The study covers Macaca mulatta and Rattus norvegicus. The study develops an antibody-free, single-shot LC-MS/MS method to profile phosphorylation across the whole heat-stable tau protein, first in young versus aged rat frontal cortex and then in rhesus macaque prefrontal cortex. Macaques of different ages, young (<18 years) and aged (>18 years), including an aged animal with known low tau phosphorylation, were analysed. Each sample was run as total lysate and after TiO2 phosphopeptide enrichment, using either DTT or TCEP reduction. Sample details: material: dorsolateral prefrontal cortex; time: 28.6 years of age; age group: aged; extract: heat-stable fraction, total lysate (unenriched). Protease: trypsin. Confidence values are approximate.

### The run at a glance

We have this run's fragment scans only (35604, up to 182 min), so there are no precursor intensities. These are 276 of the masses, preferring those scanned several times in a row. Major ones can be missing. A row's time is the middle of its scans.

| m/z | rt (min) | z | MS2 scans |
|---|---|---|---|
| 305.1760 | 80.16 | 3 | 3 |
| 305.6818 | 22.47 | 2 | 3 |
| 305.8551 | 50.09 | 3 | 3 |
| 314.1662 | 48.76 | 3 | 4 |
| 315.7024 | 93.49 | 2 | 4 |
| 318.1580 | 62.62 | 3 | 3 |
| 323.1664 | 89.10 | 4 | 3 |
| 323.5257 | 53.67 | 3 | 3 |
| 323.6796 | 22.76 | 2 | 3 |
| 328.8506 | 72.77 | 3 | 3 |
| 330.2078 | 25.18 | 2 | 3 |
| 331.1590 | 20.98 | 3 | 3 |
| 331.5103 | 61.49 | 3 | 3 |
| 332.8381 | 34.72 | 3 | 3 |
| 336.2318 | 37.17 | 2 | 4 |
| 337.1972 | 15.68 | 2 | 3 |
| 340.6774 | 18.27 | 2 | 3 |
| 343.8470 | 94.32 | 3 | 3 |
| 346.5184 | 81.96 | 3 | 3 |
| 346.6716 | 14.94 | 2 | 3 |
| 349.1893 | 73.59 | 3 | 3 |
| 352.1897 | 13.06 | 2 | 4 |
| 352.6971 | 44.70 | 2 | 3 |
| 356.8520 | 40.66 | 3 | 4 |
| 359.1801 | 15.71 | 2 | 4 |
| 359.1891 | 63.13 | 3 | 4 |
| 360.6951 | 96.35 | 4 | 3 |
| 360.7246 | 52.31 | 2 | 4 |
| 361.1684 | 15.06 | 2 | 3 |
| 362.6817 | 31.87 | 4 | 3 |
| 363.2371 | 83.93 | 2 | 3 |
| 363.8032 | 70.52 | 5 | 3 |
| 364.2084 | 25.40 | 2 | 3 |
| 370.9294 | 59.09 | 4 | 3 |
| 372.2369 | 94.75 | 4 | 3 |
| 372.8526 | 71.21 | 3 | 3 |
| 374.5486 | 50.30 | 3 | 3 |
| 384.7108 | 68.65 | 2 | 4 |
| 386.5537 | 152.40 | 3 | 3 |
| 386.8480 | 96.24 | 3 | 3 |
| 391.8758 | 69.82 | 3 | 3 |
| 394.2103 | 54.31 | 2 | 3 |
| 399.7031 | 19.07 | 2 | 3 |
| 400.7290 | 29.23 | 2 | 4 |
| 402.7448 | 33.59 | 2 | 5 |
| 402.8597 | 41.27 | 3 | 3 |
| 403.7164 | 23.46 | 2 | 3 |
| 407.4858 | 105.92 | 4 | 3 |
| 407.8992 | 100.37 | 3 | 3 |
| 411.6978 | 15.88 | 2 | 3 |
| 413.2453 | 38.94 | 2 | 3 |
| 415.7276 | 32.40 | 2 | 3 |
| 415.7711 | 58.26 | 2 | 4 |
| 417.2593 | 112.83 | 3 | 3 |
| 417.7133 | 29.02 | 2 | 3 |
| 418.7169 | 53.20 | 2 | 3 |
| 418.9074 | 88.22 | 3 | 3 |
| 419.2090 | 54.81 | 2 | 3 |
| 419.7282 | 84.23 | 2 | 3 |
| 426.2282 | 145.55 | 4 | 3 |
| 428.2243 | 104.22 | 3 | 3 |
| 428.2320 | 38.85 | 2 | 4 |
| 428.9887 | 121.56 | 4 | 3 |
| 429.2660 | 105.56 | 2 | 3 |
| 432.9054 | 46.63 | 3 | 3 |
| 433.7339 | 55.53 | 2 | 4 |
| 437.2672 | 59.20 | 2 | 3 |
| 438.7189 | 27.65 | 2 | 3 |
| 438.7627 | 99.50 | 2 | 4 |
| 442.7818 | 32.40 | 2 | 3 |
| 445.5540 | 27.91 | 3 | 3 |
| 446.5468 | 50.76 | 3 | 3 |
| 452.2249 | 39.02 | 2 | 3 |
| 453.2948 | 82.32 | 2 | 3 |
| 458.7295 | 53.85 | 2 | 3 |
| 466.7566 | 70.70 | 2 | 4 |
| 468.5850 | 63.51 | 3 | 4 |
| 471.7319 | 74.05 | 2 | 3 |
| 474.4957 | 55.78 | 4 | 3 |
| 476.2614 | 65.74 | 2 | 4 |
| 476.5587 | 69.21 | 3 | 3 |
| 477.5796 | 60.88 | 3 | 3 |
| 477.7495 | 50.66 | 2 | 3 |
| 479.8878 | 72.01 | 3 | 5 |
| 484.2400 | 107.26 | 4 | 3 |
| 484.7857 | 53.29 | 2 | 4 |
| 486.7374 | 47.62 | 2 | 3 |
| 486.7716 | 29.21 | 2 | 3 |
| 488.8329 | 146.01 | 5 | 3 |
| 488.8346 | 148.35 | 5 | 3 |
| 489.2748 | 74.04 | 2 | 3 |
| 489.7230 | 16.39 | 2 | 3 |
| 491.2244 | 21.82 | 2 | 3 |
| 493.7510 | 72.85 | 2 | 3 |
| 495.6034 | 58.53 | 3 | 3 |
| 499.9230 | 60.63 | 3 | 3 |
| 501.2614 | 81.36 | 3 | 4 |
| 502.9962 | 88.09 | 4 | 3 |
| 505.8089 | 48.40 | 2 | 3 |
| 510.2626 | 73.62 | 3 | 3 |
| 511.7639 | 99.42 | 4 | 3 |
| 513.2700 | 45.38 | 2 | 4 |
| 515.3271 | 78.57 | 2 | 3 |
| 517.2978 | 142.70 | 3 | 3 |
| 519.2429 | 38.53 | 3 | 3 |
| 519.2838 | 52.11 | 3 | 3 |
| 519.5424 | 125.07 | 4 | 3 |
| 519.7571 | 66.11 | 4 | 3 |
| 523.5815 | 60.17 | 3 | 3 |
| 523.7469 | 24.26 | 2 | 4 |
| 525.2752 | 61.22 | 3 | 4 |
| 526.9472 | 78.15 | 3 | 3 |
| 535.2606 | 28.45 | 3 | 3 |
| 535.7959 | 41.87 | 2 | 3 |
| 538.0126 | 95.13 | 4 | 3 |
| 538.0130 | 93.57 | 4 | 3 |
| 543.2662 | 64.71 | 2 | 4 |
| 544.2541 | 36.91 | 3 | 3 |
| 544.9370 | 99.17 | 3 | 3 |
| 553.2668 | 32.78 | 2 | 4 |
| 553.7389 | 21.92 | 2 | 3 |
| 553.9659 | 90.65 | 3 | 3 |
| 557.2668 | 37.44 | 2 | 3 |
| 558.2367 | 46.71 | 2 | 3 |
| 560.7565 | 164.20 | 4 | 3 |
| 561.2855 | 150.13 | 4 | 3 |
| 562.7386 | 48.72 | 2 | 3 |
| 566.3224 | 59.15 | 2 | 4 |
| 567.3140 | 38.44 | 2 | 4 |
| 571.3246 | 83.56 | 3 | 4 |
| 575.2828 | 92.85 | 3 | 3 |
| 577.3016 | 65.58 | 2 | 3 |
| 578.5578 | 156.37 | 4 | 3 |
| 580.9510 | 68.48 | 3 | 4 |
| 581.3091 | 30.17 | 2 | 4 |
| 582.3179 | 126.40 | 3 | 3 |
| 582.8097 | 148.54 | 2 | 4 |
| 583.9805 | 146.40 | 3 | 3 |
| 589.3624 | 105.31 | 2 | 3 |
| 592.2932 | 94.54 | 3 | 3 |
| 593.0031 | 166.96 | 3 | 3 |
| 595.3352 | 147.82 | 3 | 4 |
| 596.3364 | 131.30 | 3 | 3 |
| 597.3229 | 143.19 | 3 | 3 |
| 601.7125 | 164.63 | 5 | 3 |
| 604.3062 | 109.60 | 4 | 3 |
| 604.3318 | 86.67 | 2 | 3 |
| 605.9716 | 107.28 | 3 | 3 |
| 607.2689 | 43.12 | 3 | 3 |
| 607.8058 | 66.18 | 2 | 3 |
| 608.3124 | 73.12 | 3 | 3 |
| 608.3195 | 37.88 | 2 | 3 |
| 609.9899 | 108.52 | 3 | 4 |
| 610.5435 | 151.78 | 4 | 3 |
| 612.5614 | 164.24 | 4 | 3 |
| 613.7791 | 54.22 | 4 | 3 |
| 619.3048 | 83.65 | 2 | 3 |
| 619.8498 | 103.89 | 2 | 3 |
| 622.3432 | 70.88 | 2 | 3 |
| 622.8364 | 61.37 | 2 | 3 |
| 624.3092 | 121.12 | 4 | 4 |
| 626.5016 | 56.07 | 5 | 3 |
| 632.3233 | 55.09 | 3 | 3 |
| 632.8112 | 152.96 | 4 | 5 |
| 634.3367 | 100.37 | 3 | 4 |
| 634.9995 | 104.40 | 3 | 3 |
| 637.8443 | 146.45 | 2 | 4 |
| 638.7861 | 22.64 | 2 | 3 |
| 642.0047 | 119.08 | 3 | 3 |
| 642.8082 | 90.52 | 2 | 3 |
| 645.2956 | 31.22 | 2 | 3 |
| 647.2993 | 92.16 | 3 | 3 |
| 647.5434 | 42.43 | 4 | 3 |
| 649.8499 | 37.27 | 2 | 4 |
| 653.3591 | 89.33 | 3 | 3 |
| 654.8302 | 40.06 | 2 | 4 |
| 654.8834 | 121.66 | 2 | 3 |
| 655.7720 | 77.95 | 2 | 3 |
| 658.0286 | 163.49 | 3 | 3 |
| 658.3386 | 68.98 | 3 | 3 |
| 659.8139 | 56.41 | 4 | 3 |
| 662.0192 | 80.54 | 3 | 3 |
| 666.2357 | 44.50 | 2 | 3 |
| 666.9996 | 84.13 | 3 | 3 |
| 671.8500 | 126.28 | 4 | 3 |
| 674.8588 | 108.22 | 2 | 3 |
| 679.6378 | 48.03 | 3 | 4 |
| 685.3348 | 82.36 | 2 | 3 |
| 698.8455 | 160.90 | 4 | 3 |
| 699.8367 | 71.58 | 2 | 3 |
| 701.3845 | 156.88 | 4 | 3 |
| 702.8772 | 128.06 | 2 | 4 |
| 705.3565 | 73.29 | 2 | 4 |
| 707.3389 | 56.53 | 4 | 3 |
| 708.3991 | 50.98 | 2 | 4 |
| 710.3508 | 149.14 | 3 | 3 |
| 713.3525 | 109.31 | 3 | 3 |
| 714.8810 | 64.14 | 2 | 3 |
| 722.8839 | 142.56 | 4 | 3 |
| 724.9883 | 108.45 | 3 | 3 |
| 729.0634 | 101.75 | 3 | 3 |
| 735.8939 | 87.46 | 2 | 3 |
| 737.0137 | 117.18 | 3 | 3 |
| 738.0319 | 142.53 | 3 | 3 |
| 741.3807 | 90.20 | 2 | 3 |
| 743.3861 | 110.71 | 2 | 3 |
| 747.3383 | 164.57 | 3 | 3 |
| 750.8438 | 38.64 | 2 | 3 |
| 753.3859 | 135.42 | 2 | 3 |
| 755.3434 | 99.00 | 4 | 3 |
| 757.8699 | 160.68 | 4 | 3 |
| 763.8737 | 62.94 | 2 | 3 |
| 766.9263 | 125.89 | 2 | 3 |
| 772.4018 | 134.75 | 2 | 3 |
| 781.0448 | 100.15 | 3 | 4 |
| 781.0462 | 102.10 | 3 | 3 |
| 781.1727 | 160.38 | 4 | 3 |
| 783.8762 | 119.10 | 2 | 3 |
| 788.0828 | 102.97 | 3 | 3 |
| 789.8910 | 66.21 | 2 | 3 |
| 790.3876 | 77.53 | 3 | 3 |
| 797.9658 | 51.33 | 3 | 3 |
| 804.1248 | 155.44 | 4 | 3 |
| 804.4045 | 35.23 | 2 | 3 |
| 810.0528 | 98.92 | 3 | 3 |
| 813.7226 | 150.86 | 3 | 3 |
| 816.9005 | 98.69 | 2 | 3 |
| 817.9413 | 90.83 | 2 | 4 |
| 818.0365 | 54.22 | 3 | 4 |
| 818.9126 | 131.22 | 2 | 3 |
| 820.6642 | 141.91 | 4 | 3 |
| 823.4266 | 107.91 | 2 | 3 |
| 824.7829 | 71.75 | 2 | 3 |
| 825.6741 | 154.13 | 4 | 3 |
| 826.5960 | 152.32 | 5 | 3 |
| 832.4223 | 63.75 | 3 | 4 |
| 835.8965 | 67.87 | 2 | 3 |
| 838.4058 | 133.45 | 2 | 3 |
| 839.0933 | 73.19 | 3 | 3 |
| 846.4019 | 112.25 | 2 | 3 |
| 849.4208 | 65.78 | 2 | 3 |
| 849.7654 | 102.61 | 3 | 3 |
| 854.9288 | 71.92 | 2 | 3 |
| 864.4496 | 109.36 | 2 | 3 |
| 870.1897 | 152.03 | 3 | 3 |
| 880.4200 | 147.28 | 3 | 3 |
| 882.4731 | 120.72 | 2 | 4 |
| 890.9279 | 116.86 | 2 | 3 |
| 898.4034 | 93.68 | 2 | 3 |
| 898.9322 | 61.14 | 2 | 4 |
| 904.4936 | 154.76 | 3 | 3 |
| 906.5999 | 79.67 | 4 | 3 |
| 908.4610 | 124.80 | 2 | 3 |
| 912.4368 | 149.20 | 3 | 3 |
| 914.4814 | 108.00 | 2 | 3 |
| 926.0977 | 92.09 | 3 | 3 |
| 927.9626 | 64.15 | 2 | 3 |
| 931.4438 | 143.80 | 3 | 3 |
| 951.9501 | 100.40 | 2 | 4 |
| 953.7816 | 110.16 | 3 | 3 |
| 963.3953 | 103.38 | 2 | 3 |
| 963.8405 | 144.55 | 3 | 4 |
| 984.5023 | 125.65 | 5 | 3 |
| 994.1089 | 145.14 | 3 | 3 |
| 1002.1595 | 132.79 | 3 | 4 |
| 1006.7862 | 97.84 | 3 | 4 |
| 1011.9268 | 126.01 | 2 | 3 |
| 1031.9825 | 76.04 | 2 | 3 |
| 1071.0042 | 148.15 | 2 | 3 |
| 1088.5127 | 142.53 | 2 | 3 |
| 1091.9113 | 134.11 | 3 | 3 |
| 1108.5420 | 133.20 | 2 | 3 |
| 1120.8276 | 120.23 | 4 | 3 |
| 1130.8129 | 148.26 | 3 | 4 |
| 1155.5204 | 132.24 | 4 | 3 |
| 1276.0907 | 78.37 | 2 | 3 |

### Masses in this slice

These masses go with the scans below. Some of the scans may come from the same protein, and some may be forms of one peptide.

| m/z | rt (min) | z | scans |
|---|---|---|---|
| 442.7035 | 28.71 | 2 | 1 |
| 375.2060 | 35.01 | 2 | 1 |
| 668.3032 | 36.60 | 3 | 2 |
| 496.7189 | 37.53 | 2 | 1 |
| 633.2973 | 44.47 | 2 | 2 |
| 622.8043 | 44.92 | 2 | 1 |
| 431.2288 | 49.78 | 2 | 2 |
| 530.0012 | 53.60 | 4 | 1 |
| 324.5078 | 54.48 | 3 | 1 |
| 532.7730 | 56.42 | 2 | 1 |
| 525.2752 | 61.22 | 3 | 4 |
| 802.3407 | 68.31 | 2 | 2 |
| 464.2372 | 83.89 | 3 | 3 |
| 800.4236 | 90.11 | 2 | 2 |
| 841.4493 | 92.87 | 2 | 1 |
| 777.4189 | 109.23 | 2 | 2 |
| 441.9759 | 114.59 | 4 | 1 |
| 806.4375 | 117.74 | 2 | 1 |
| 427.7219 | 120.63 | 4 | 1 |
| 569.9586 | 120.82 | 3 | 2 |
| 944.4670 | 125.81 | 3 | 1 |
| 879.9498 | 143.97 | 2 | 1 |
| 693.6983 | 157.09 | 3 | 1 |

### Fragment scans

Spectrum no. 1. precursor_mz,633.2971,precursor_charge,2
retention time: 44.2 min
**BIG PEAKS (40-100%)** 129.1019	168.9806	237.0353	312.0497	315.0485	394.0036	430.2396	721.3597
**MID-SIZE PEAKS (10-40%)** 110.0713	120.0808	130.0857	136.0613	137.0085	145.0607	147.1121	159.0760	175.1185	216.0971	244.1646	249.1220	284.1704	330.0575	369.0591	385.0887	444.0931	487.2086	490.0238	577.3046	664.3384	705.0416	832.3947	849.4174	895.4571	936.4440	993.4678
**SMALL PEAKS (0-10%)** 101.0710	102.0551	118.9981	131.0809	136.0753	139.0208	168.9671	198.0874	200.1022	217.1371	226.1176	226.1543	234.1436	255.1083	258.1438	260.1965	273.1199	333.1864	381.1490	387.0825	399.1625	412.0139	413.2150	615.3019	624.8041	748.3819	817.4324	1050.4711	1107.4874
Possible sequences:
1. TGGGGSQGSFPGTR	firm
Source protein: Leucine zipper tumor suppressor family member 3 (LZTS3, F6QR40)
Marked peaks: 101.0710 [Q immonium], 120.0808 [F immonium], 131.0809 [a2], 159.0760 [b2], 175.1185 [y1], 198.0874 [b3-H2O], 216.0971 [b3], 255.1083 [b4-H2O], 273.1199 [b4], 333.1864 [y3], 399.1625 [b6-H2O], 413.2150 [y4-NH3], 430.2396 [y4], 577.3046 [y5], 664.3384 [y6], 721.3597 [y7], 832.3947 [y8-NH3], 849.4174 [y8], 936.4440 [y9], 993.4678 [y10]

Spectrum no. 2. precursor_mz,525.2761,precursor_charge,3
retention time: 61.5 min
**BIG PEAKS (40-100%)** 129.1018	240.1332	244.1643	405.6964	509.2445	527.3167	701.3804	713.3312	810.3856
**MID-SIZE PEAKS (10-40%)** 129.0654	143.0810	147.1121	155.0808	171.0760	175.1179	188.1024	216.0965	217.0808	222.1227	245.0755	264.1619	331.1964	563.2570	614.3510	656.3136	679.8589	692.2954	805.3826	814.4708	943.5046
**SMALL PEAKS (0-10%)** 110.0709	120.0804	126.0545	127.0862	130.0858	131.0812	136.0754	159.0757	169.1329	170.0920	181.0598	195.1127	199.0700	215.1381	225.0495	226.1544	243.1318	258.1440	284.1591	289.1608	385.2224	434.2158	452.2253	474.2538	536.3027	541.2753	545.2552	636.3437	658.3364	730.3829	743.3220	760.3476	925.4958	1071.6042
Possible sequences:
1. NTSAEKELSSPVSPK	firm
Source protein: Microtubule associated protein 1A (EGK_17426, G7MX09)
Marked peaks: 129.1018 [y1-H2O], 130.0858 [y1-NH3], 147.1121 [y1], 188.1024 [a2], 199.0700 [b2-NH3], 216.0965 [b2], 226.1544 [y2-H2O], 244.1643 [y2], 264.1619 [y5(2+)], 284.1591 [internal-SPV], 331.1964 [y3], 527.3167 [y5], 536.3027 [y10(2+)], 614.3510 [y6], 636.3437 [y12(2+)], 679.8589 [y13(2+)], 701.3804 [y7], 730.3829 [y14(2+)], 743.3220 [b7-NH3], 760.3476 [b7], 814.4708 [y8], 925.4958 [y9-H2O], 943.5046 [y9], 1071.6042 [y10]

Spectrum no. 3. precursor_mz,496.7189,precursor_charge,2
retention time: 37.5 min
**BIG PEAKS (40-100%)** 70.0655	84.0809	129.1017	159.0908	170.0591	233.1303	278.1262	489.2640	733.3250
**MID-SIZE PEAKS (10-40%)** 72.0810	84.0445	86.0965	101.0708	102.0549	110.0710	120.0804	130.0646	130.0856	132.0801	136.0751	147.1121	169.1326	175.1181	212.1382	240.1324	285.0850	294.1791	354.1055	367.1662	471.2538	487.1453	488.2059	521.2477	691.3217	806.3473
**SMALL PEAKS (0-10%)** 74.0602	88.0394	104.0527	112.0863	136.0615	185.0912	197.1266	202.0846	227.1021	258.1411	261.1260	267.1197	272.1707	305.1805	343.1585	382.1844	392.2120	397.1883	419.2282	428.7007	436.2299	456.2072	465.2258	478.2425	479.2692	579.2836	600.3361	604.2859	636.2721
Possible sequences:
1. WDSDPSGTK	firm
Source protein: Amyloid-beta A4 protein (EGK_13348, A0A8J8XRV9)
Marked peaks: 70.0655 [P immonium], 74.0602 [T immonium], 84.0809 [K-NH3 immonium], 88.0394 [D immonium], 129.1017 [y1-H2O], 130.0856 [y1-NH3], 147.1121 [y1], 159.0908 [W immonium], 305.1805 [y3], 343.1585 [internal-PSGT], 392.2120 [y4], 471.2538 [y5-H2O], 488.2059 [parent-NH3(2+)], 489.2640 [y5], 604.2859 [y6], 691.3217 [y7], 806.3473 [y8]

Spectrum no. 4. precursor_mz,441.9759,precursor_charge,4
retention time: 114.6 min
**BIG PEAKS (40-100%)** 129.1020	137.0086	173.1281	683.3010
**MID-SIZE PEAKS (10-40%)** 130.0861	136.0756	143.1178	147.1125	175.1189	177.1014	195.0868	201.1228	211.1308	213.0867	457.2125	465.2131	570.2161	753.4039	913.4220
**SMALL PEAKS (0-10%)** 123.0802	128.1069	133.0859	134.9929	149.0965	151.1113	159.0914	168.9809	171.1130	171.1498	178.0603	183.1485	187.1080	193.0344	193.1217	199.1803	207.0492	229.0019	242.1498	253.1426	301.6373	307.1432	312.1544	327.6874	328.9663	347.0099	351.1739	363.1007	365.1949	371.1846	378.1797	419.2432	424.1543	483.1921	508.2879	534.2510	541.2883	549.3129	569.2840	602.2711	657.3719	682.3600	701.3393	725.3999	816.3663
Possible sequences:
1. GFGHIGIAVPDVHSAC(cam)K	firm
Source protein: Lactoylglutathione lyase (EGK_14862, A0A8J8YFN9)
Marked peaks: 129.1020 [y1-H2O], 130.0861 [y1-NH3], 147.1125 [y1], 177.1014 [a2], 242.1498 [internal-GIA], 301.6373 [y5(2+)], 307.1432 [y2], 312.1544 [internal-VPD], 351.1739 [y6(2+)], 365.1949 [internal-GHIG], 378.1797 [y3], 457.2125 [y8(2+)], 465.2131 [y4], 541.2883 [a6], 569.2840 [b6], 602.2711 [y5], 682.3600 [b7], 701.3393 [y6], 753.4039 [b8], 816.3663 [y7], 913.4220 [y8]

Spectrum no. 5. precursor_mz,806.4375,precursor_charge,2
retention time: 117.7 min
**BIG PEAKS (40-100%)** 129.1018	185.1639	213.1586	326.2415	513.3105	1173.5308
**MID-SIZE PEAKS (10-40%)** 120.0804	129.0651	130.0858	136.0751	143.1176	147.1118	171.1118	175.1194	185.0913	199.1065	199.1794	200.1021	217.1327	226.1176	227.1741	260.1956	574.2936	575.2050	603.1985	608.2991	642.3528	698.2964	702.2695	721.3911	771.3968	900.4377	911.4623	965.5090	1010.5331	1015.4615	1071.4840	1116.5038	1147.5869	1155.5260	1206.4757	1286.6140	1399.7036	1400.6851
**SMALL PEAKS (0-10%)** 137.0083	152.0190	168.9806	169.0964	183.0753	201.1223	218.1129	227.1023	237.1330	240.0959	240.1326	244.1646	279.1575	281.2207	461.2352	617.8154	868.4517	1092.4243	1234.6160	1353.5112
Possible sequences:
1. LVLLGTDEEEPQLR	good
Source protein: Thiamine-triphosphatase (THTPA, A0A1D5QKN1)
Marked peaks: 143.1176 [internal-LG-CO], 171.1118 [internal-LG], 175.1194 [y1], 185.1639 [a2], 199.1065 [internal-EP-CO], 199.1794 [internal-LL-CO], 213.1586 [b2], 226.1176 [internal-PQ], 227.1023 [internal-EP], 227.1741 [internal-LL], 326.2415 [b3], 513.3105 [y4], 642.3528 [y5], 771.3968 [y6], 900.4377 [y7], 1015.4615 [y8], 1116.5038 [y9], 1155.5260 [y10-H2O], 1173.5308 [y10], 1286.6140 [y11], 1399.7036 [y12]

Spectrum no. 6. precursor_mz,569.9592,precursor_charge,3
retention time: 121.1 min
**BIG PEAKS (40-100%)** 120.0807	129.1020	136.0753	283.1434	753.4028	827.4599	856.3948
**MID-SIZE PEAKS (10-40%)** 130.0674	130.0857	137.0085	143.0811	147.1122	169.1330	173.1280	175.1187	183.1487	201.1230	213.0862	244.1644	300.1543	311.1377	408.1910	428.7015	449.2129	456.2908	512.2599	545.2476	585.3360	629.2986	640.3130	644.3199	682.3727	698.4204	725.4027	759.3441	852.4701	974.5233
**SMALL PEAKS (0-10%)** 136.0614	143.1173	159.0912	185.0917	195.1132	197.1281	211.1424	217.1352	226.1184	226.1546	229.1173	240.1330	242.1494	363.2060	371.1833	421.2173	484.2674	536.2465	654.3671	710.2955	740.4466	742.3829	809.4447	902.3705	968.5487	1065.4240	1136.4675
Against scan 4, this peptide measures about 57.02 Da lighter. Shared peaks include scan 4's b8 and y1. Moved by the same mass: that scan's b6 to 512.2599 (b5 here), y4 to 408.1910, y5 to 545.2476, y6 to 644.3199, y7 to 759.3441.
Possible sequences:
1. GFGHIGIAVPDVHSACK	firm
Source protein: Lactoylglutathione lyase (EGK_14862, A0A8J8YFN9)
Marked peaks: 120.0807 [F immonium], 129.1020 [y1-H2O], 130.0857 [y1-NH3], 147.1122 [y1], 242.1494 [internal-GIA], 408.1910 [y4], 428.7015 [y8(2+)], 449.2129 [internal-PDVH], 484.2674 [a5], 512.2599 [b5], 536.2465 [internal-PDVHS], 545.2476 [y5], 644.3199 [y6], 725.4027 [a8], 753.4028 [b8], 759.3441 [y7], 852.4701 [b9], 856.3948 [y8]

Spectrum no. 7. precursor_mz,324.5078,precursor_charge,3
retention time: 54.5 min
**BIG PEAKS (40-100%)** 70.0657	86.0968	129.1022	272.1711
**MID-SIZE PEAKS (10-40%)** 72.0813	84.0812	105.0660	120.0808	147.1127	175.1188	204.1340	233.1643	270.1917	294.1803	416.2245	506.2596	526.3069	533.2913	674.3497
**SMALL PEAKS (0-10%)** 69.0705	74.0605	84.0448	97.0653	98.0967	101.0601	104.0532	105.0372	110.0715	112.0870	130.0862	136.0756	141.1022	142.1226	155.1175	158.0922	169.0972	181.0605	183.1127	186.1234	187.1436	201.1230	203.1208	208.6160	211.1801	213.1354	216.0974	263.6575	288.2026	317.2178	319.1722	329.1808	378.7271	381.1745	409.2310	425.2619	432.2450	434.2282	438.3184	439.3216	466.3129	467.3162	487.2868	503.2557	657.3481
Possible sequences:
1. SQVMTHLR	firm
Source protein: Amyloid-beta A4 protein (EGK_13348, A0A8J8XRV9)
Marked peaks: 72.0813 [V immonium], 74.0605 [T immonium], 84.0448 [Q-NH3 immonium], 86.0968 [L/I immonium], 104.0532 [M immonium], 110.0715 [H immonium], 112.0870 [R-NH3 immonium], 158.0922 [y1-NH3], 175.1188 [y1], 213.1354 [y3(2+)], 216.0974 [b2], 263.6575 [y4(2+)], 288.2026 [y2], 329.1808 [y5(2+)], 425.2619 [y3], 434.2282 [y7-NH3(2+)], 526.3069 [y4], 657.3481 [y5]
Another precursor seems to contribute: RLPVSPSGR, 3+, precursor 323.53. Ions: 270.1917 [b2], 319.1722 [y3], 416.2245 [y4], 466.3129 [b4], 503.2557 [y5]

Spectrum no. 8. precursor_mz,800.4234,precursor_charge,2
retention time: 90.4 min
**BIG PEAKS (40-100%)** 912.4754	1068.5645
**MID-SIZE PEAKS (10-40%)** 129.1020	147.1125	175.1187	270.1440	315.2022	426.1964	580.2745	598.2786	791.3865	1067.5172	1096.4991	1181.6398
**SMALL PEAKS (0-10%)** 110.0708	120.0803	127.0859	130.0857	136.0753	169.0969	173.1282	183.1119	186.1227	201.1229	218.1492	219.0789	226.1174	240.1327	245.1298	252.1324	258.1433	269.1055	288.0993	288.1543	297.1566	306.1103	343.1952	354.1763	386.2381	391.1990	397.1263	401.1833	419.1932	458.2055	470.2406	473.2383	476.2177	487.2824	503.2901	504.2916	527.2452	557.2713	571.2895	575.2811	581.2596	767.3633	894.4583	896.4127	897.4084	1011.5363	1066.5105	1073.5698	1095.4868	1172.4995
Possible sequences:
1. LSSMLGVPAQETAPAK	firm
Source protein: Thiamine-triphosphatase (THTPA, A0A1D5QKN1)
Marked peaks: 129.1020 [y1-H2O], 130.0857 [y1-NH3], 147.1125 [y1], 169.0969 [internal-PA], 173.1282 [a2], 183.1119 [b2-H2O], 201.1229 [b2], 218.1492 [y2], 219.0789 [internal-SM], 240.1327 [internal-APA], 245.1298 [internal-ML], 270.1440 [b3-H2O], 288.0993 [internal-SSM-H2O], 288.1543 [b3], 297.1566 [internal-PAQ], 306.1103 [internal-SSM], 315.2022 [y3], 386.2381 [y4], 391.1990 [a4], 401.1833 [b4-H2O], 419.1932 [b4], 426.1964 [internal-PAQE], 487.2824 [y5], 527.2452 [internal-PAQET], 571.2895 [b6-H2O], 598.2786 [internal-PAQETA], 894.4583 [y9-H2O], 912.4754 [y9], 1011.5363 [y10], 1068.5645 [y11], 1181.6398 [y12]

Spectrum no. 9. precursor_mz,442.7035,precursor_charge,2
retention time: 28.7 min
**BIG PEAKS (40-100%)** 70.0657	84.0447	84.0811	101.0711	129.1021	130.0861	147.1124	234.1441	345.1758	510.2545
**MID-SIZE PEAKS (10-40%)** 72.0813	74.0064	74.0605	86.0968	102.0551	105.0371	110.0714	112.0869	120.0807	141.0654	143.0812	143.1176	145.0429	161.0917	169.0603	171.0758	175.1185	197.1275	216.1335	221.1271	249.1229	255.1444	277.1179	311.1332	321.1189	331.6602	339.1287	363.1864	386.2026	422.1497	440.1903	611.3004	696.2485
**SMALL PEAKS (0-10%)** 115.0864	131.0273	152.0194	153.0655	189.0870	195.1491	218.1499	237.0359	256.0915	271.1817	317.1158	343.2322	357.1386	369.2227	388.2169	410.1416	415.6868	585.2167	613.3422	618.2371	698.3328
Possible sequences:
1. EGSTFESK	firm
Source protein: Fibrinogen alpha chain (FGA, F6UZ60)
Marked peaks: 74.0605 [T immonium], 84.0447 [E-H2O immonium], 84.0811 [K-NH3 immonium], 102.0551 [a1], 120.0807 [F immonium], 129.1021 [y1-H2O], 130.0861 [y1-NH3], 147.1124 [y1], 169.0603 [b2-H2O], 216.1335 [y2-H2O], 234.1441 [y2], 256.0915 [b3-H2O], 345.1758 [y3-H2O], 357.1386 [b4-H2O], 363.1864 [y3], 510.2545 [y4], 611.3004 [y5], 698.3328 [y6]

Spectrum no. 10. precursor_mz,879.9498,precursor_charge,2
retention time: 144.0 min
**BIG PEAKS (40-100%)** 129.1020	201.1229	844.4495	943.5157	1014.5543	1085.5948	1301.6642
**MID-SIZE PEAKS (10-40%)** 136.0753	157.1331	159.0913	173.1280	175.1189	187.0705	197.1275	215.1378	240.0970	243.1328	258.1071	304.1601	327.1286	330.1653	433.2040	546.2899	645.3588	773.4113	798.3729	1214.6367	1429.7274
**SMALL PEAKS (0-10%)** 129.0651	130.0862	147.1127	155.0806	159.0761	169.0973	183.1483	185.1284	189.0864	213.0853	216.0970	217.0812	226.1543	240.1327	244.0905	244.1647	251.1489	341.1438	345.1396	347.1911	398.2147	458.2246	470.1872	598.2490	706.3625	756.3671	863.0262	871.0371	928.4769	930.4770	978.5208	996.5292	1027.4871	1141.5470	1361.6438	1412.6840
Possible sequences:
1. SLEQSEAAVAQVLEER	firm
Source protein: Leucine zipper tumor suppressor family member 3 (LZTS3, F6QR40)
Marked peaks: 173.1280 [a2], 175.1189 [y1], 189.0864 [internal-SE-CO], 201.1229 [b2], 215.1378 [internal-LE-CO], 216.0970 [internal-QS], 217.0812 [internal-SE], 240.0970 [internal-EQ-H2O], 243.1328 [internal-LE], 258.1071 [internal-EQ], 304.1601 [y2], 327.1286 [internal-EQS-H2O], 330.1653 [b3], 345.1396 [internal-EQS], 433.2040 [y3], 458.2246 [b4], 546.2899 [y4], 645.3588 [y5], 706.3625 [y13-H2O(2+)], 773.4113 [y6], 844.4495 [y7], 943.5157 [y8], 1014.5543 [y9], 1085.5948 [y10], 1214.6367 [y11], 1301.6642 [y12], 1412.6840 [y13-NH3], 1429.7274 [y13]

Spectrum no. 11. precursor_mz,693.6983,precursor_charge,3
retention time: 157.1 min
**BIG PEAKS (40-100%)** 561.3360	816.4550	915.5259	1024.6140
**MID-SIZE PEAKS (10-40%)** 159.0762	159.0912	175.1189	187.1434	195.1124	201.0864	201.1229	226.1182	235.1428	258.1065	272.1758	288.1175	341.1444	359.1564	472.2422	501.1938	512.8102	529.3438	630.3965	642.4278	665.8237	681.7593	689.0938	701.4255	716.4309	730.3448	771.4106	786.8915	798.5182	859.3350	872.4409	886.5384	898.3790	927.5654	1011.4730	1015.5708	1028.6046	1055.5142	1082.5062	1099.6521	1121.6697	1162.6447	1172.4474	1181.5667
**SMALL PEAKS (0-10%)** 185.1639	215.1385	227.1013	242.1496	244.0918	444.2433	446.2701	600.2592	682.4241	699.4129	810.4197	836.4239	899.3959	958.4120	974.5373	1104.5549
Possible sequences:
1. AADQDVGSDVPPEGVLGALLR	firm
Source protein: Proprotein convertase subtilisin/kexin type 1 inhibitor (PCSK1N, F7G8B6)
Marked peaks: 175.1189 [y1], 242.1496 [internal-LGA], 258.1065 [b3], 359.1564 [internal-DVGS], 501.1938 [b5], 512.8102 [y10(2+)], 529.3438 [y5], 561.3360 [y11(2+)], 600.2592 [b6], 642.4278 [y6], 798.5182 [y8], 859.3350 [b9], 927.5654 [y9], 958.4120 [b10], 1024.6140 [y10], 1121.6697 [y11]

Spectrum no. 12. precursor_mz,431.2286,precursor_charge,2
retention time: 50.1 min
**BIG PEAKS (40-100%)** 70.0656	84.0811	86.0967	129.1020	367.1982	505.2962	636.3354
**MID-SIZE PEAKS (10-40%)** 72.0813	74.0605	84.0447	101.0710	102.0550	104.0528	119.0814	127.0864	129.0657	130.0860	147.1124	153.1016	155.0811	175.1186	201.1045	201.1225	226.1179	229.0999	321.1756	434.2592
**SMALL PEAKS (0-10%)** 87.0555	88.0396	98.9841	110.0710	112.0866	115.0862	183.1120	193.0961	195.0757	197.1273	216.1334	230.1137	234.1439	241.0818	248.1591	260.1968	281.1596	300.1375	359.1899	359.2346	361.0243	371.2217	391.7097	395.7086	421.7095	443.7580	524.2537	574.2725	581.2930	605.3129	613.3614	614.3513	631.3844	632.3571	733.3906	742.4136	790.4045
Possible sequences:
1. AGPMALSSK	firm
Source protein: Microtubule associated protein 1A (EGK_17426, G7MX09)
Marked peaks: 70.0656 [P immonium], 84.0811 [K-NH3 immonium], 86.0967 [L/I immonium], 101.0710 [a2], 104.0528 [M immonium], 127.0864 [internal-GP-CO], 129.0657 [b2], 129.1020 [y1-H2O], 130.0860 [y1-NH3], 147.1124 [y1], 155.0811 [internal-GP], 183.1120 [internal-LS-H2O], 201.1045 [internal-PM-CO], 201.1225 [internal-LS], 216.1334 [y2-H2O], 226.1179 [b3], 229.0999 [internal-PM], 234.1439 [y2], 300.1375 [internal-PMA], 321.1756 [y3], 359.1899 [internal-ALSS], 367.1982 [y7(2+)], 395.7086 [y8(2+)], 434.2592 [y4], 505.2962 [y5], 636.3354 [y6], 733.3906 [y7], 790.4045 [y8]

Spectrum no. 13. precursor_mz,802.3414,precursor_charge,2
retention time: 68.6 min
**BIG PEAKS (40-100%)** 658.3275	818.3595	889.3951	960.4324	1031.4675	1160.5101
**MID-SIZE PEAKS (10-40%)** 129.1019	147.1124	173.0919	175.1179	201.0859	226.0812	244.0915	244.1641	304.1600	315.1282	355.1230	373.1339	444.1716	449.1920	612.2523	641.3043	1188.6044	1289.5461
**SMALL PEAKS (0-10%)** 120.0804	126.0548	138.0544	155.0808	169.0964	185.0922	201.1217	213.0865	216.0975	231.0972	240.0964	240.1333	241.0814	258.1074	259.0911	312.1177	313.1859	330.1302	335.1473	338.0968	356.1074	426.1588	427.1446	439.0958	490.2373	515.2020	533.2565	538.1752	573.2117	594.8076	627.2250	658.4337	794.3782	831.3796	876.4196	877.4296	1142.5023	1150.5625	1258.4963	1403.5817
Possible sequences:
1. AENEEAAAC(cam)PAWER	firm
Source protein: Microtubule associated protein 1A (EGK_17426, G7MX09)
Marked peaks: 169.0964 [internal-PA], 173.0919 [a2], 175.1179 [y1], 201.0859 [b2], 216.0975 [internal-EN-CO], 226.0812 [internal-EN-H2O], 231.0972 [internal-EE-CO], 241.0814 [internal-EE-H2O], 244.0915 [internal-EN], 259.0911 [internal-EE], 304.1600 [y2], 312.1177 [internal-EEA-H2O], 315.1282 [b3], 330.1302 [internal-EEA], 355.1230 [internal-ENE-H2O], 373.1339 [internal-ENE], 426.1588 [b4-H2O], 427.1446 [b4-NH3], 444.1716 [b4], 490.2373 [y3], 515.2020 [internal-C(cam)PAW], 573.2117 [b5], 627.2250 [b6-NH3], 641.3043 [y5-NH3], 658.3275 [y5], 818.3595 [y6], 889.3951 [y7], 960.4324 [y8], 1031.4675 [y9], 1142.5023 [y10-H2O], 1160.5101 [y10], 1289.5461 [y11], 1403.5817 [y12]

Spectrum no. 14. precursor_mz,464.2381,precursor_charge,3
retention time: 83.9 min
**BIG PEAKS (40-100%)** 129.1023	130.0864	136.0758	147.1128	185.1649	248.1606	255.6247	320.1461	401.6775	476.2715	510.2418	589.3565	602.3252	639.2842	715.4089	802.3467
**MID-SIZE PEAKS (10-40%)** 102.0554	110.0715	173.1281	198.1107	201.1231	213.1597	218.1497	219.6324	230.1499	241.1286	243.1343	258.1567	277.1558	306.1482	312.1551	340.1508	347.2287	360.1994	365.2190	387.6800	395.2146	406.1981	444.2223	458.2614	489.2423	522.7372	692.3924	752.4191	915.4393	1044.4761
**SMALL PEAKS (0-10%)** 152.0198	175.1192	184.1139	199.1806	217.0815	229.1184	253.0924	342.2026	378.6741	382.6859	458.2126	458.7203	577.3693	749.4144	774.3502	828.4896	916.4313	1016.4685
Possible sequences:
1. TRHDEYLEVTK	firm
Source protein: Microtubule associated protein 1A (EGK_17426, G7MX09)
Marked peaks: 102.0554 [E immonium], 110.0715 [H immonium], 129.1023 [y1-H2O], 130.0864 [y1-NH3], 136.0758 [Y immonium], 147.1128 [y1], 173.1281 [internal-VT-CO], 198.1107 [b3(2+)], 201.1231 [internal-VT], 229.1184 [internal-EV], 230.1499 [y2-H2O], 241.1286 [b2-NH3], 243.1343 [internal-LE], 248.1606 [y2], 253.0924 [internal-HD], 255.6247 [b4(2+)], 258.1567 [b2], 277.1558 [internal-YL], 320.1461 [b5(2+)], 342.2026 [internal-LEV], 347.2287 [y3], 395.2146 [b3], 401.6775 [b6(2+)], 406.1981 [internal-EYL], 458.2614 [y4-H2O], 476.2715 [y4], 510.2418 [b4], 522.7372 [b8(2+)], 589.3565 [y5], 639.2842 [b5], 752.4191 [y6], 774.3502 [a6], 802.3467 [b6], 915.4393 [b7], 1044.4761 [b8]

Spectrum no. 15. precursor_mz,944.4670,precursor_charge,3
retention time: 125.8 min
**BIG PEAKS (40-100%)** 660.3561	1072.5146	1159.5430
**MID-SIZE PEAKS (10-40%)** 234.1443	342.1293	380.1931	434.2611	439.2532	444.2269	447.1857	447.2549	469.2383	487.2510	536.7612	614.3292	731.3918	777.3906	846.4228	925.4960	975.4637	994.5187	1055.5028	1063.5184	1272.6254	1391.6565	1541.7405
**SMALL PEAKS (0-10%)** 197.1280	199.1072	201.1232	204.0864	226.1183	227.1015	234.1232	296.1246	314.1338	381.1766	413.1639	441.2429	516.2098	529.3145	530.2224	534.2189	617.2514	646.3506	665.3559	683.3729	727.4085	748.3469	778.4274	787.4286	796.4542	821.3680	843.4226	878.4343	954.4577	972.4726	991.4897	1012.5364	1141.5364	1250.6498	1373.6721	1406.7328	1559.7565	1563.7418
Possible sequences:
1. SLGTGAPVIESPYGETISPEDAPESISK	firm
Source protein: Cleavage stimulation factor subunit 2 (CSTF2, A0A1D5QYY1)
Marked peaks: 197.1280 [internal-PV], 199.1072 [internal-PE-CO], 201.1232 [b2], 226.1183 [internal-GAP], 227.1015 [internal-PE], 234.1443 [y2], 296.1246 [internal-ESP-H2O], 314.1338 [internal-ESP], 342.1293 [internal-PED], 413.1639 [internal-PEDA], 434.2611 [y4], 439.2532 [internal-PVIE], 447.1857 [internal-PYGE], 469.2383 [b6-H2O], 487.2510 [b6], 536.7612 [y10(2+)], 660.3561 [y6], 665.3559 [b8-H2O], 683.3729 [b8], 731.3918 [y7], 796.4542 [b9], 846.4228 [y8], 925.4960 [b10], 975.4637 [y9], 994.5187 [b11-H2O], 1012.5364 [b11], 1072.5146 [y10], 1141.5364 [y11-H2O], 1159.5430 [y11], 1373.6721 [y13], 1541.7405 [b16-H2O], 1559.7565 [b16]

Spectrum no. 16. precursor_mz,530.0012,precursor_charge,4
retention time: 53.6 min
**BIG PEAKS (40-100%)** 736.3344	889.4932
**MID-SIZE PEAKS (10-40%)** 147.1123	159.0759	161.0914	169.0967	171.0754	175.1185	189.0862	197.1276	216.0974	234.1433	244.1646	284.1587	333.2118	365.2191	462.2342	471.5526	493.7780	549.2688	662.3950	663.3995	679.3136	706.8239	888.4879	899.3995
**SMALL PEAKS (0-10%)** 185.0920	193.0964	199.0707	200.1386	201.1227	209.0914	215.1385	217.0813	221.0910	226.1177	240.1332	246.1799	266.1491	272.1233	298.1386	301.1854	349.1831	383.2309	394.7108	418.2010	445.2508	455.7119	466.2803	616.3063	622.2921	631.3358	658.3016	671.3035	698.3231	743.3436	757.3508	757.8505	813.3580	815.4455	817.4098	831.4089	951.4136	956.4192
Possible sequences:
1. STTSQVTPAEEKDGHSPMSK	good
Source protein: Microtubule associated protein 1A (EGK_17426, G7MX09)
Marked peaks: 147.1123 [y1], 161.0914 [a2], 171.0754 [b2-H2O], 189.0862 [b2], 234.1433 [y2], 272.1233 [b3-H2O], 298.1386 [internal-PAE], 462.2342 [y4], 471.5526 [y13(3+)], 549.2688 [y5], 658.3016 [y12(2+)], 679.3136 [b13-NH3(2+)], 706.8239 [y13(2+)], 743.3436 [y7], 757.3508 [y14(2+)], 757.8505 [y14(2+) iso1]
Another precursor seems to contribute: TGYGGGFNER, 2+, precursor 529.24. Ions: 159.0759 [b2], 175.1185 [y1], 418.2010 [y3], 622.2921 [y5], 736.3344 [y7], 899.3995 [y8], 956.4192 [y9]

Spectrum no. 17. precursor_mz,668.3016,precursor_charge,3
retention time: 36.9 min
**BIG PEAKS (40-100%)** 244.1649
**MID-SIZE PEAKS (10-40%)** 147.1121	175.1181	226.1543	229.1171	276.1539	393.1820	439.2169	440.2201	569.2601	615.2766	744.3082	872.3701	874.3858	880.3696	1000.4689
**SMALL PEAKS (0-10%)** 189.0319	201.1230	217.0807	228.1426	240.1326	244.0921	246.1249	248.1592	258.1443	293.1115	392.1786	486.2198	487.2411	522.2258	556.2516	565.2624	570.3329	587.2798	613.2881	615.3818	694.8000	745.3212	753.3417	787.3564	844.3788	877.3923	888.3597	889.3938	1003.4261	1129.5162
Possible sequences:
1. AREEEEQKESGDGAAGDPK	firm
Source protein: PDGFA associated protein 1 (PDAP1, F7BKG0)
Marked peaks: 147.1121 [y1], 217.0807 [internal-ES], 226.1543 [y2-H2O], 228.1426 [b2], 240.1326 [internal-KE-H2O], 244.0921 [internal-DGA], 244.1649 [y2], 258.1443 [internal-KE], 556.2516 [b9-H2O(2+)], 565.2624 [b9(2+)], 587.2798 [a5], 615.2766 [b5], 694.8000 [b12(2+)], 744.3082 [b6], 787.3564 [y9], 844.3788 [a7], 872.3701 [b7], 874.3858 [y10], 880.3696 [b17(2+)], 1000.4689 [b8], 1003.4261 [y11], 1129.5162 [b9]

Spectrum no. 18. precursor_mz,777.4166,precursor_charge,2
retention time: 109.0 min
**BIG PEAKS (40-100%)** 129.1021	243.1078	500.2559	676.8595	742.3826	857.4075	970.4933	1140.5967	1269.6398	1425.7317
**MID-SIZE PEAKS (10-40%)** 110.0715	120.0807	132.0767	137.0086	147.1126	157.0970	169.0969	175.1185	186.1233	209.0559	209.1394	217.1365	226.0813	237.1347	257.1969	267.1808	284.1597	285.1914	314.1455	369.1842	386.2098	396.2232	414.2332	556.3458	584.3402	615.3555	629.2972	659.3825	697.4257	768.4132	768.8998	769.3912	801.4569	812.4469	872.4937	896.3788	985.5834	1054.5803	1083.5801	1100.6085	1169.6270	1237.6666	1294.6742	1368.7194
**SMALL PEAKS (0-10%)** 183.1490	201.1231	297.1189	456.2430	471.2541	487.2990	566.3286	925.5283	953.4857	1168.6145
Possible sequences:
1. KGVEGLIDIENPNR	firm
Source protein: PDGFA associated protein 1 (PDAP1, F7BKG0)
Marked peaks: 129.1021 [internal-GV-CO], 157.0970 [internal-GV], 169.0969 [b2-NH3], 175.1185 [y1], 186.1233 [b2], 257.1969 [a3], 267.1808 [b3-H2O], 285.1914 [b3], 369.1842 [y3-NH3], 386.2098 [y3], 396.2232 [b4-H2O], 414.2332 [b4], 471.2541 [b5], 500.2559 [y4], 556.3458 [a6], 566.3286 [b6-H2O], 584.3402 [b6], 629.2972 [y5], 697.4257 [b7], 742.3826 [y6], 768.4132 [parent-H2O(2+)], 768.8998 [parent-NH3(2+)], 812.4469 [b8], 857.4075 [y7], 925.5283 [b9], 970.4933 [y8], 1054.5803 [b10], 1083.5801 [y9], 1140.5967 [y10], 1168.6145 [b11], 1169.6270 [b11 iso1], 1269.6398 [y11], 1368.7194 [y12], 1425.7317 [y13]
Another precursor seems to contribute: NQALNTDNYGHDLASVQALQR, 3+, precursor 776.72. Ions: 243.1078 [b2], 314.1455 [b3], 487.2990 [y4], 615.3555 [y5], 801.4569 [y7], 872.4937 [y8], 1100.6085 [y10], 1237.6666 [y11], 1294.6742 [y12]

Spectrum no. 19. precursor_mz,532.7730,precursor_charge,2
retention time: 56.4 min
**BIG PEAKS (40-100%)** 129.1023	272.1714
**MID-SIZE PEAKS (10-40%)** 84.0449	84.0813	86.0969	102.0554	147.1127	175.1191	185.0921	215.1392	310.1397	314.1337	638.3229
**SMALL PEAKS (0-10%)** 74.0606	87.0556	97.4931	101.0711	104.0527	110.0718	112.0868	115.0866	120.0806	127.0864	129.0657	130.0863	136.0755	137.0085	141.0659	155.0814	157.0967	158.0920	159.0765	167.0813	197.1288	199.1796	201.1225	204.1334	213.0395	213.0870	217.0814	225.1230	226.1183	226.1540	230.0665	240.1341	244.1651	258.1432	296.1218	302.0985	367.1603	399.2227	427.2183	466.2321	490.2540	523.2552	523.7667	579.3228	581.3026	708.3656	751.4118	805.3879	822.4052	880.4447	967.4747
Possible sequences:
1. PSELGPPDPR	firm
Source protein: Leucine zipper tumor suppressor family member 3 (LZTS3, F6QR40)
Marked peaks: 84.0449 [E-H2O immonium], 86.0969 [L/I immonium], 102.0554 [E immonium], 112.0868 [R-NH3 immonium], 127.0864 [internal-GP-CO], 155.0814 [internal-GP], 157.0967 [a2], 158.0920 [y1-NH3], 167.0813 [b2-H2O], 175.1191 [y1], 185.0921 [b2], 213.0870 [internal-PD], 217.0814 [internal-SE], 272.1714 [y2], 296.1218 [b3-H2O], 310.1397 [internal-PPD], 314.1337 [b3], 367.1603 [internal-GPPD], 399.2227 [a4], 427.2183 [b4], 466.2321 [b5-H2O], 523.7667 [parent-H2O(2+)], 581.3026 [b6], 638.3229 [y6], 751.4118 [y7], 880.4447 [y8], 967.4747 [y9]

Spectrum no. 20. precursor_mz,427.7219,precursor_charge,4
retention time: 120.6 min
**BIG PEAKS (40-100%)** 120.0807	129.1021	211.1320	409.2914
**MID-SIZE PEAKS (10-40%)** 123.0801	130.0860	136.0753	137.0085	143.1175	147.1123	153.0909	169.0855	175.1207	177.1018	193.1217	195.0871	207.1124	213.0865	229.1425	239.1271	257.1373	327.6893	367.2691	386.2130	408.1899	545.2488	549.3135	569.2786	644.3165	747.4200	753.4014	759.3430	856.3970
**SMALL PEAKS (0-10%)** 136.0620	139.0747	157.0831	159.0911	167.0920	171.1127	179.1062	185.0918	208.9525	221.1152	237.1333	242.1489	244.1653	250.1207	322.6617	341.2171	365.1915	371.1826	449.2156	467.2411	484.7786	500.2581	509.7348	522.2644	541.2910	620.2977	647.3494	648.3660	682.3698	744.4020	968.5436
Same neutral mass as scan 6, in a different charge state and at about the same time. Shared peaks include scan 6's b8, y1, y4, y5, y6, y7 and y8.
Possible sequences:
1. GFGHIGIAVPDVHSACK	firm
Source protein: Lactoylglutathione lyase (EGK_14862, A0A8J8YFN9)
Marked peaks: 120.0807 [F immonium], 129.1021 [y1-H2O], 130.0860 [y1-NH3], 147.1123 [y1], 177.1018 [a2], 242.1489 [internal-GIA], 250.1207 [y2], 322.6617 [y6(2+)], 341.2171 [internal-GIAV], 365.1915 [internal-GHIG], 408.1899 [y4], 449.2156 [internal-PDVH], 545.2488 [y5], 569.2786 [b6], 644.3165 [y6], 682.3698 [b7], 753.4014 [b8], 759.3430 [y7], 856.3970 [y8]

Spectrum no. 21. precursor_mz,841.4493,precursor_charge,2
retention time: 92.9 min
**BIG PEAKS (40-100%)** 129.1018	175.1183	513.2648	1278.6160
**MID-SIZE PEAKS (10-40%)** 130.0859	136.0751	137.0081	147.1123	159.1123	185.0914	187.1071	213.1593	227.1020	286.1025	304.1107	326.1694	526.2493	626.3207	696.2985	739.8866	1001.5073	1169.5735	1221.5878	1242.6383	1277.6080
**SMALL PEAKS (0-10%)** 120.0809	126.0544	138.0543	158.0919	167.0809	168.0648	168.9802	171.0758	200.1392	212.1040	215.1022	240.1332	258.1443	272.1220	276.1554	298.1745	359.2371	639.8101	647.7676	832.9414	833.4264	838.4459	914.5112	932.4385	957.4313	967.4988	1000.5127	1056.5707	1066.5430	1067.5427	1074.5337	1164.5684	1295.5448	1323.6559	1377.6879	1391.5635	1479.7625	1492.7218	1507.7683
Possible sequences:
1. SVPRGEAAAGAVQELAR	firm
Source protein: Proprotein convertase subtilisin/kexin type 1 inhibitor (PCSK1N, F7G8B6)
Marked peaks: 158.0919 [y1-NH3], 159.1123 [a2], 175.1183 [y1], 187.1071 [b2], 272.1220 [internal-EAA], 359.2371 [y3], 626.3207 [b6], 739.8866 [y15-NH3(2+)], 832.9414 [parent-NH3(2+)], 914.5112 [y9], 967.4988 [b11], 1056.5707 [y11], 1066.5430 [b12], 1067.5427 [b12 iso1], 1242.6383 [y13], 1323.6559 [b14], 1507.7683 [b16]

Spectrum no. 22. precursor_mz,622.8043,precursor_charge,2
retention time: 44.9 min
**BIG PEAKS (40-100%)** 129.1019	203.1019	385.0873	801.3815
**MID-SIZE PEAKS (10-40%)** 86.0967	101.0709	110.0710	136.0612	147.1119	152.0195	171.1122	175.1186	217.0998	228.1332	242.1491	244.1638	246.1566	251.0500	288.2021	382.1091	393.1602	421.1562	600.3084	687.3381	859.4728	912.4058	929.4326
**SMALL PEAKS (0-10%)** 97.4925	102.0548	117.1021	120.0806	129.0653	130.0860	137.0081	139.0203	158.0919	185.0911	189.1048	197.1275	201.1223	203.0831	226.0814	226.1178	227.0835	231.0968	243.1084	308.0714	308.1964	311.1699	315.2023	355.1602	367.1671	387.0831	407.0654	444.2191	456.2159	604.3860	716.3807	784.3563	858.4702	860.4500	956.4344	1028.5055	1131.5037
Possible sequences:
1. LCVQNSPQEAR	firm
Source protein: Cleavage stimulation factor subunit 2 (CSTF2, A0A1D5QYY1)
Marked peaks: 86.0967 [L/I immonium], 101.0709 [Q immonium], 102.0548 [E immonium], 158.0919 [y1-NH3], 175.1186 [y1], 189.1048 [a2], 217.0998 [b2], 246.1566 [y2], 355.1602 [internal-PQE], 444.2191 [b4], 456.2159 [y8-H2O(2+)], 600.3084 [y5], 687.3381 [y6], 784.3563 [y7-NH3], 801.3815 [y7], 912.4058 [y8-NH3], 929.4326 [y8], 1028.5055 [y9], 1131.5037 [y10]

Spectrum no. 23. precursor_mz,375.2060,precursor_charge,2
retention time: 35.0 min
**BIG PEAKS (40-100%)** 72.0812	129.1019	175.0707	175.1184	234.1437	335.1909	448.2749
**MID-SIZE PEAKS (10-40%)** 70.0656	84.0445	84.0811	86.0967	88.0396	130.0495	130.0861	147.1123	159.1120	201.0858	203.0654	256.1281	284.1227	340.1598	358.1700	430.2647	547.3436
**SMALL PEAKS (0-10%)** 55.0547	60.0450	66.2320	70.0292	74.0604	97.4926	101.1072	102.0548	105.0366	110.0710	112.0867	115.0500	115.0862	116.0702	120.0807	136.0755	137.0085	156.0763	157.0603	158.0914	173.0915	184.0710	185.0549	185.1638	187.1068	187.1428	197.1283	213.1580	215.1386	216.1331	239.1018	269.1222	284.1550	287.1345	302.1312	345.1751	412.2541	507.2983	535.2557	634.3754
Possible sequences:
1. DSVLTSK	firm
Source protein: DnaJ homolog subfamily C member 8 (DNAJC8, A0A1D5QRR4)
Marked peaks: 60.0450 [S immonium], 72.0812 [V immonium], 74.0604 [T immonium], 84.0811 [K-NH3 immonium], 86.0967 [L/I immonium], 88.0396 [a1], 101.1072 [K immonium], 129.1019 [y1-H2O], 130.0861 [y1-NH3], 147.1123 [y1], 159.1120 [internal-SV-CO], 175.0707 [a2], 185.0549 [b2-H2O], 185.1638 [internal-VL-CO], 187.1068 [internal-SV], 187.1428 [internal-LT-CO], 197.1283 [internal-LT-H2O], 203.0654 [b2], 213.1580 [internal-VL], 215.1386 [internal-LT], 216.1331 [y2-H2O], 234.1437 [y2], 284.1227 [b3-H2O], 302.1312 [b3], 335.1909 [y3], 430.2647 [y4-H2O], 448.2749 [y4], 547.3436 [y5], 634.3754 [y6]

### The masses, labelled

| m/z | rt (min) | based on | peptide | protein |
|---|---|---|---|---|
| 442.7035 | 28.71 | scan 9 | EGSTFESK | FGA |
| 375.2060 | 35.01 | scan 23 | DSVLTSK | DNAJC8 |
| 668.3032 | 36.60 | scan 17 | AREEEEQKESGDGAAGDPK | PDAP1 |
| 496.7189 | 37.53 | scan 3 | WDSDPSGTK | Amyloid-beta A4 protein (A0A8J8XRV9) |
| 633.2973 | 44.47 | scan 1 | TGGGGSQGSFPGTR | LZTS3 |
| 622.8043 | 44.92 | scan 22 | LCVQNSPQEAR | CSTF2 |
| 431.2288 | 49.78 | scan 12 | AGPMALSSK | Microtubule associated protein 1A (G7MX09) |
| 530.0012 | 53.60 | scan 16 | STTSQVTPAEEKDGHSPMSK | Microtubule associated protein 1A (G7MX09) |
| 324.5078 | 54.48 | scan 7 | SQVMTHLR | Amyloid-beta A4 protein (A0A8J8XRV9) |
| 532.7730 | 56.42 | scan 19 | PSELGPPDPR | LZTS3 |
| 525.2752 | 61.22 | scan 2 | NTSAEKELSSPVSPK | Microtubule associated protein 1A (G7MX09) |
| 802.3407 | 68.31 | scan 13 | AENEEAAAC(cam)PAWER | Microtubule associated protein 1A (G7MX09) |
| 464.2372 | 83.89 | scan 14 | TRHDEYLEVTK | Microtubule associated protein 1A (G7MX09) |
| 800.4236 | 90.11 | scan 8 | LSSMLGVPAQETAPAK | THTPA |
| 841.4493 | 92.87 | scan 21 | SVPRGEAAAGAVQELAR | PCSK1N |
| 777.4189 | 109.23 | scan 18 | KGVEGLIDIENPNR | PDAP1 |
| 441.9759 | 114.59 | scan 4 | GFGHIGIAVPDVHSAC(cam)K | Lactoylglutathione lyase (A0A8J8YFN9) |
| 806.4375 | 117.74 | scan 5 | LVLLGTDEEEPQLR | THTPA |
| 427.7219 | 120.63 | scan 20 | GFGHIGIAVPDVHSACK | Lactoylglutathione lyase (A0A8J8YFN9) |
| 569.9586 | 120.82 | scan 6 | GFGHIGIAVPDVHSACK | Lactoylglutathione lyase (A0A8J8YFN9) |
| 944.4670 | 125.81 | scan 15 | SLGTGAPVIESPYGETISPEDAPESISK | CSTF2 |
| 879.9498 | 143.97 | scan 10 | SLEQSEAAVAQVLEER | LZTS3 |
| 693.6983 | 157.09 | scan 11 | AADQDVGSDVPPEGVLGALLR | PCSK1N |

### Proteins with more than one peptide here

- Scans 1, 10 and 19: 3 peptides of Leucine zipper tumor suppressor family member 3 (LZTS3, F6QR40). These scans cover residues 55-64, 89-102 and 371-386 of its 703 residues.
- Scans 2, 12, 13, 14 and 16: 5 peptides of Microtubule associated protein 1A (EGK_17426, G7MX09). These scans cover residues 2291-2305, 2493-2503, 2658-2671, 2838-2857 and 2865-2873 of its 2992 residues.
- Scans 3 and 7: 2 peptides of Amyloid-beta A4 protein (EGK_13348, A0A8J8XRV9). These scans cover residues 52-60 and 528-535 of its 770 residues.
- Scans 5 and 8: 2 peptides of Thiamine-triphosphatase (THTPA, A0A1D5QKN1). These scans cover residues 173-186 and 221-236 of its 273 residues.
- Scans 11 and 21: 2 peptides of Proprotein convertase subtilisin/kexin type 1 inhibitor (PCSK1N, F7G8B6). These scans cover residues 62-78 and 222-242 of its 261 residues.
- Scans 15 and 22: 2 peptides of Cleavage stimulation factor subunit 2 (CSTF2, A0A1D5QYY1). These scans cover residues 103-130 and 149-159 of its 626 residues.
- Scans 17 and 18: 2 peptides of PDGFA associated protein 1 (PDAP1, F7BKG0). These scans cover residues 44-62 and 85-98 of its 191 residues.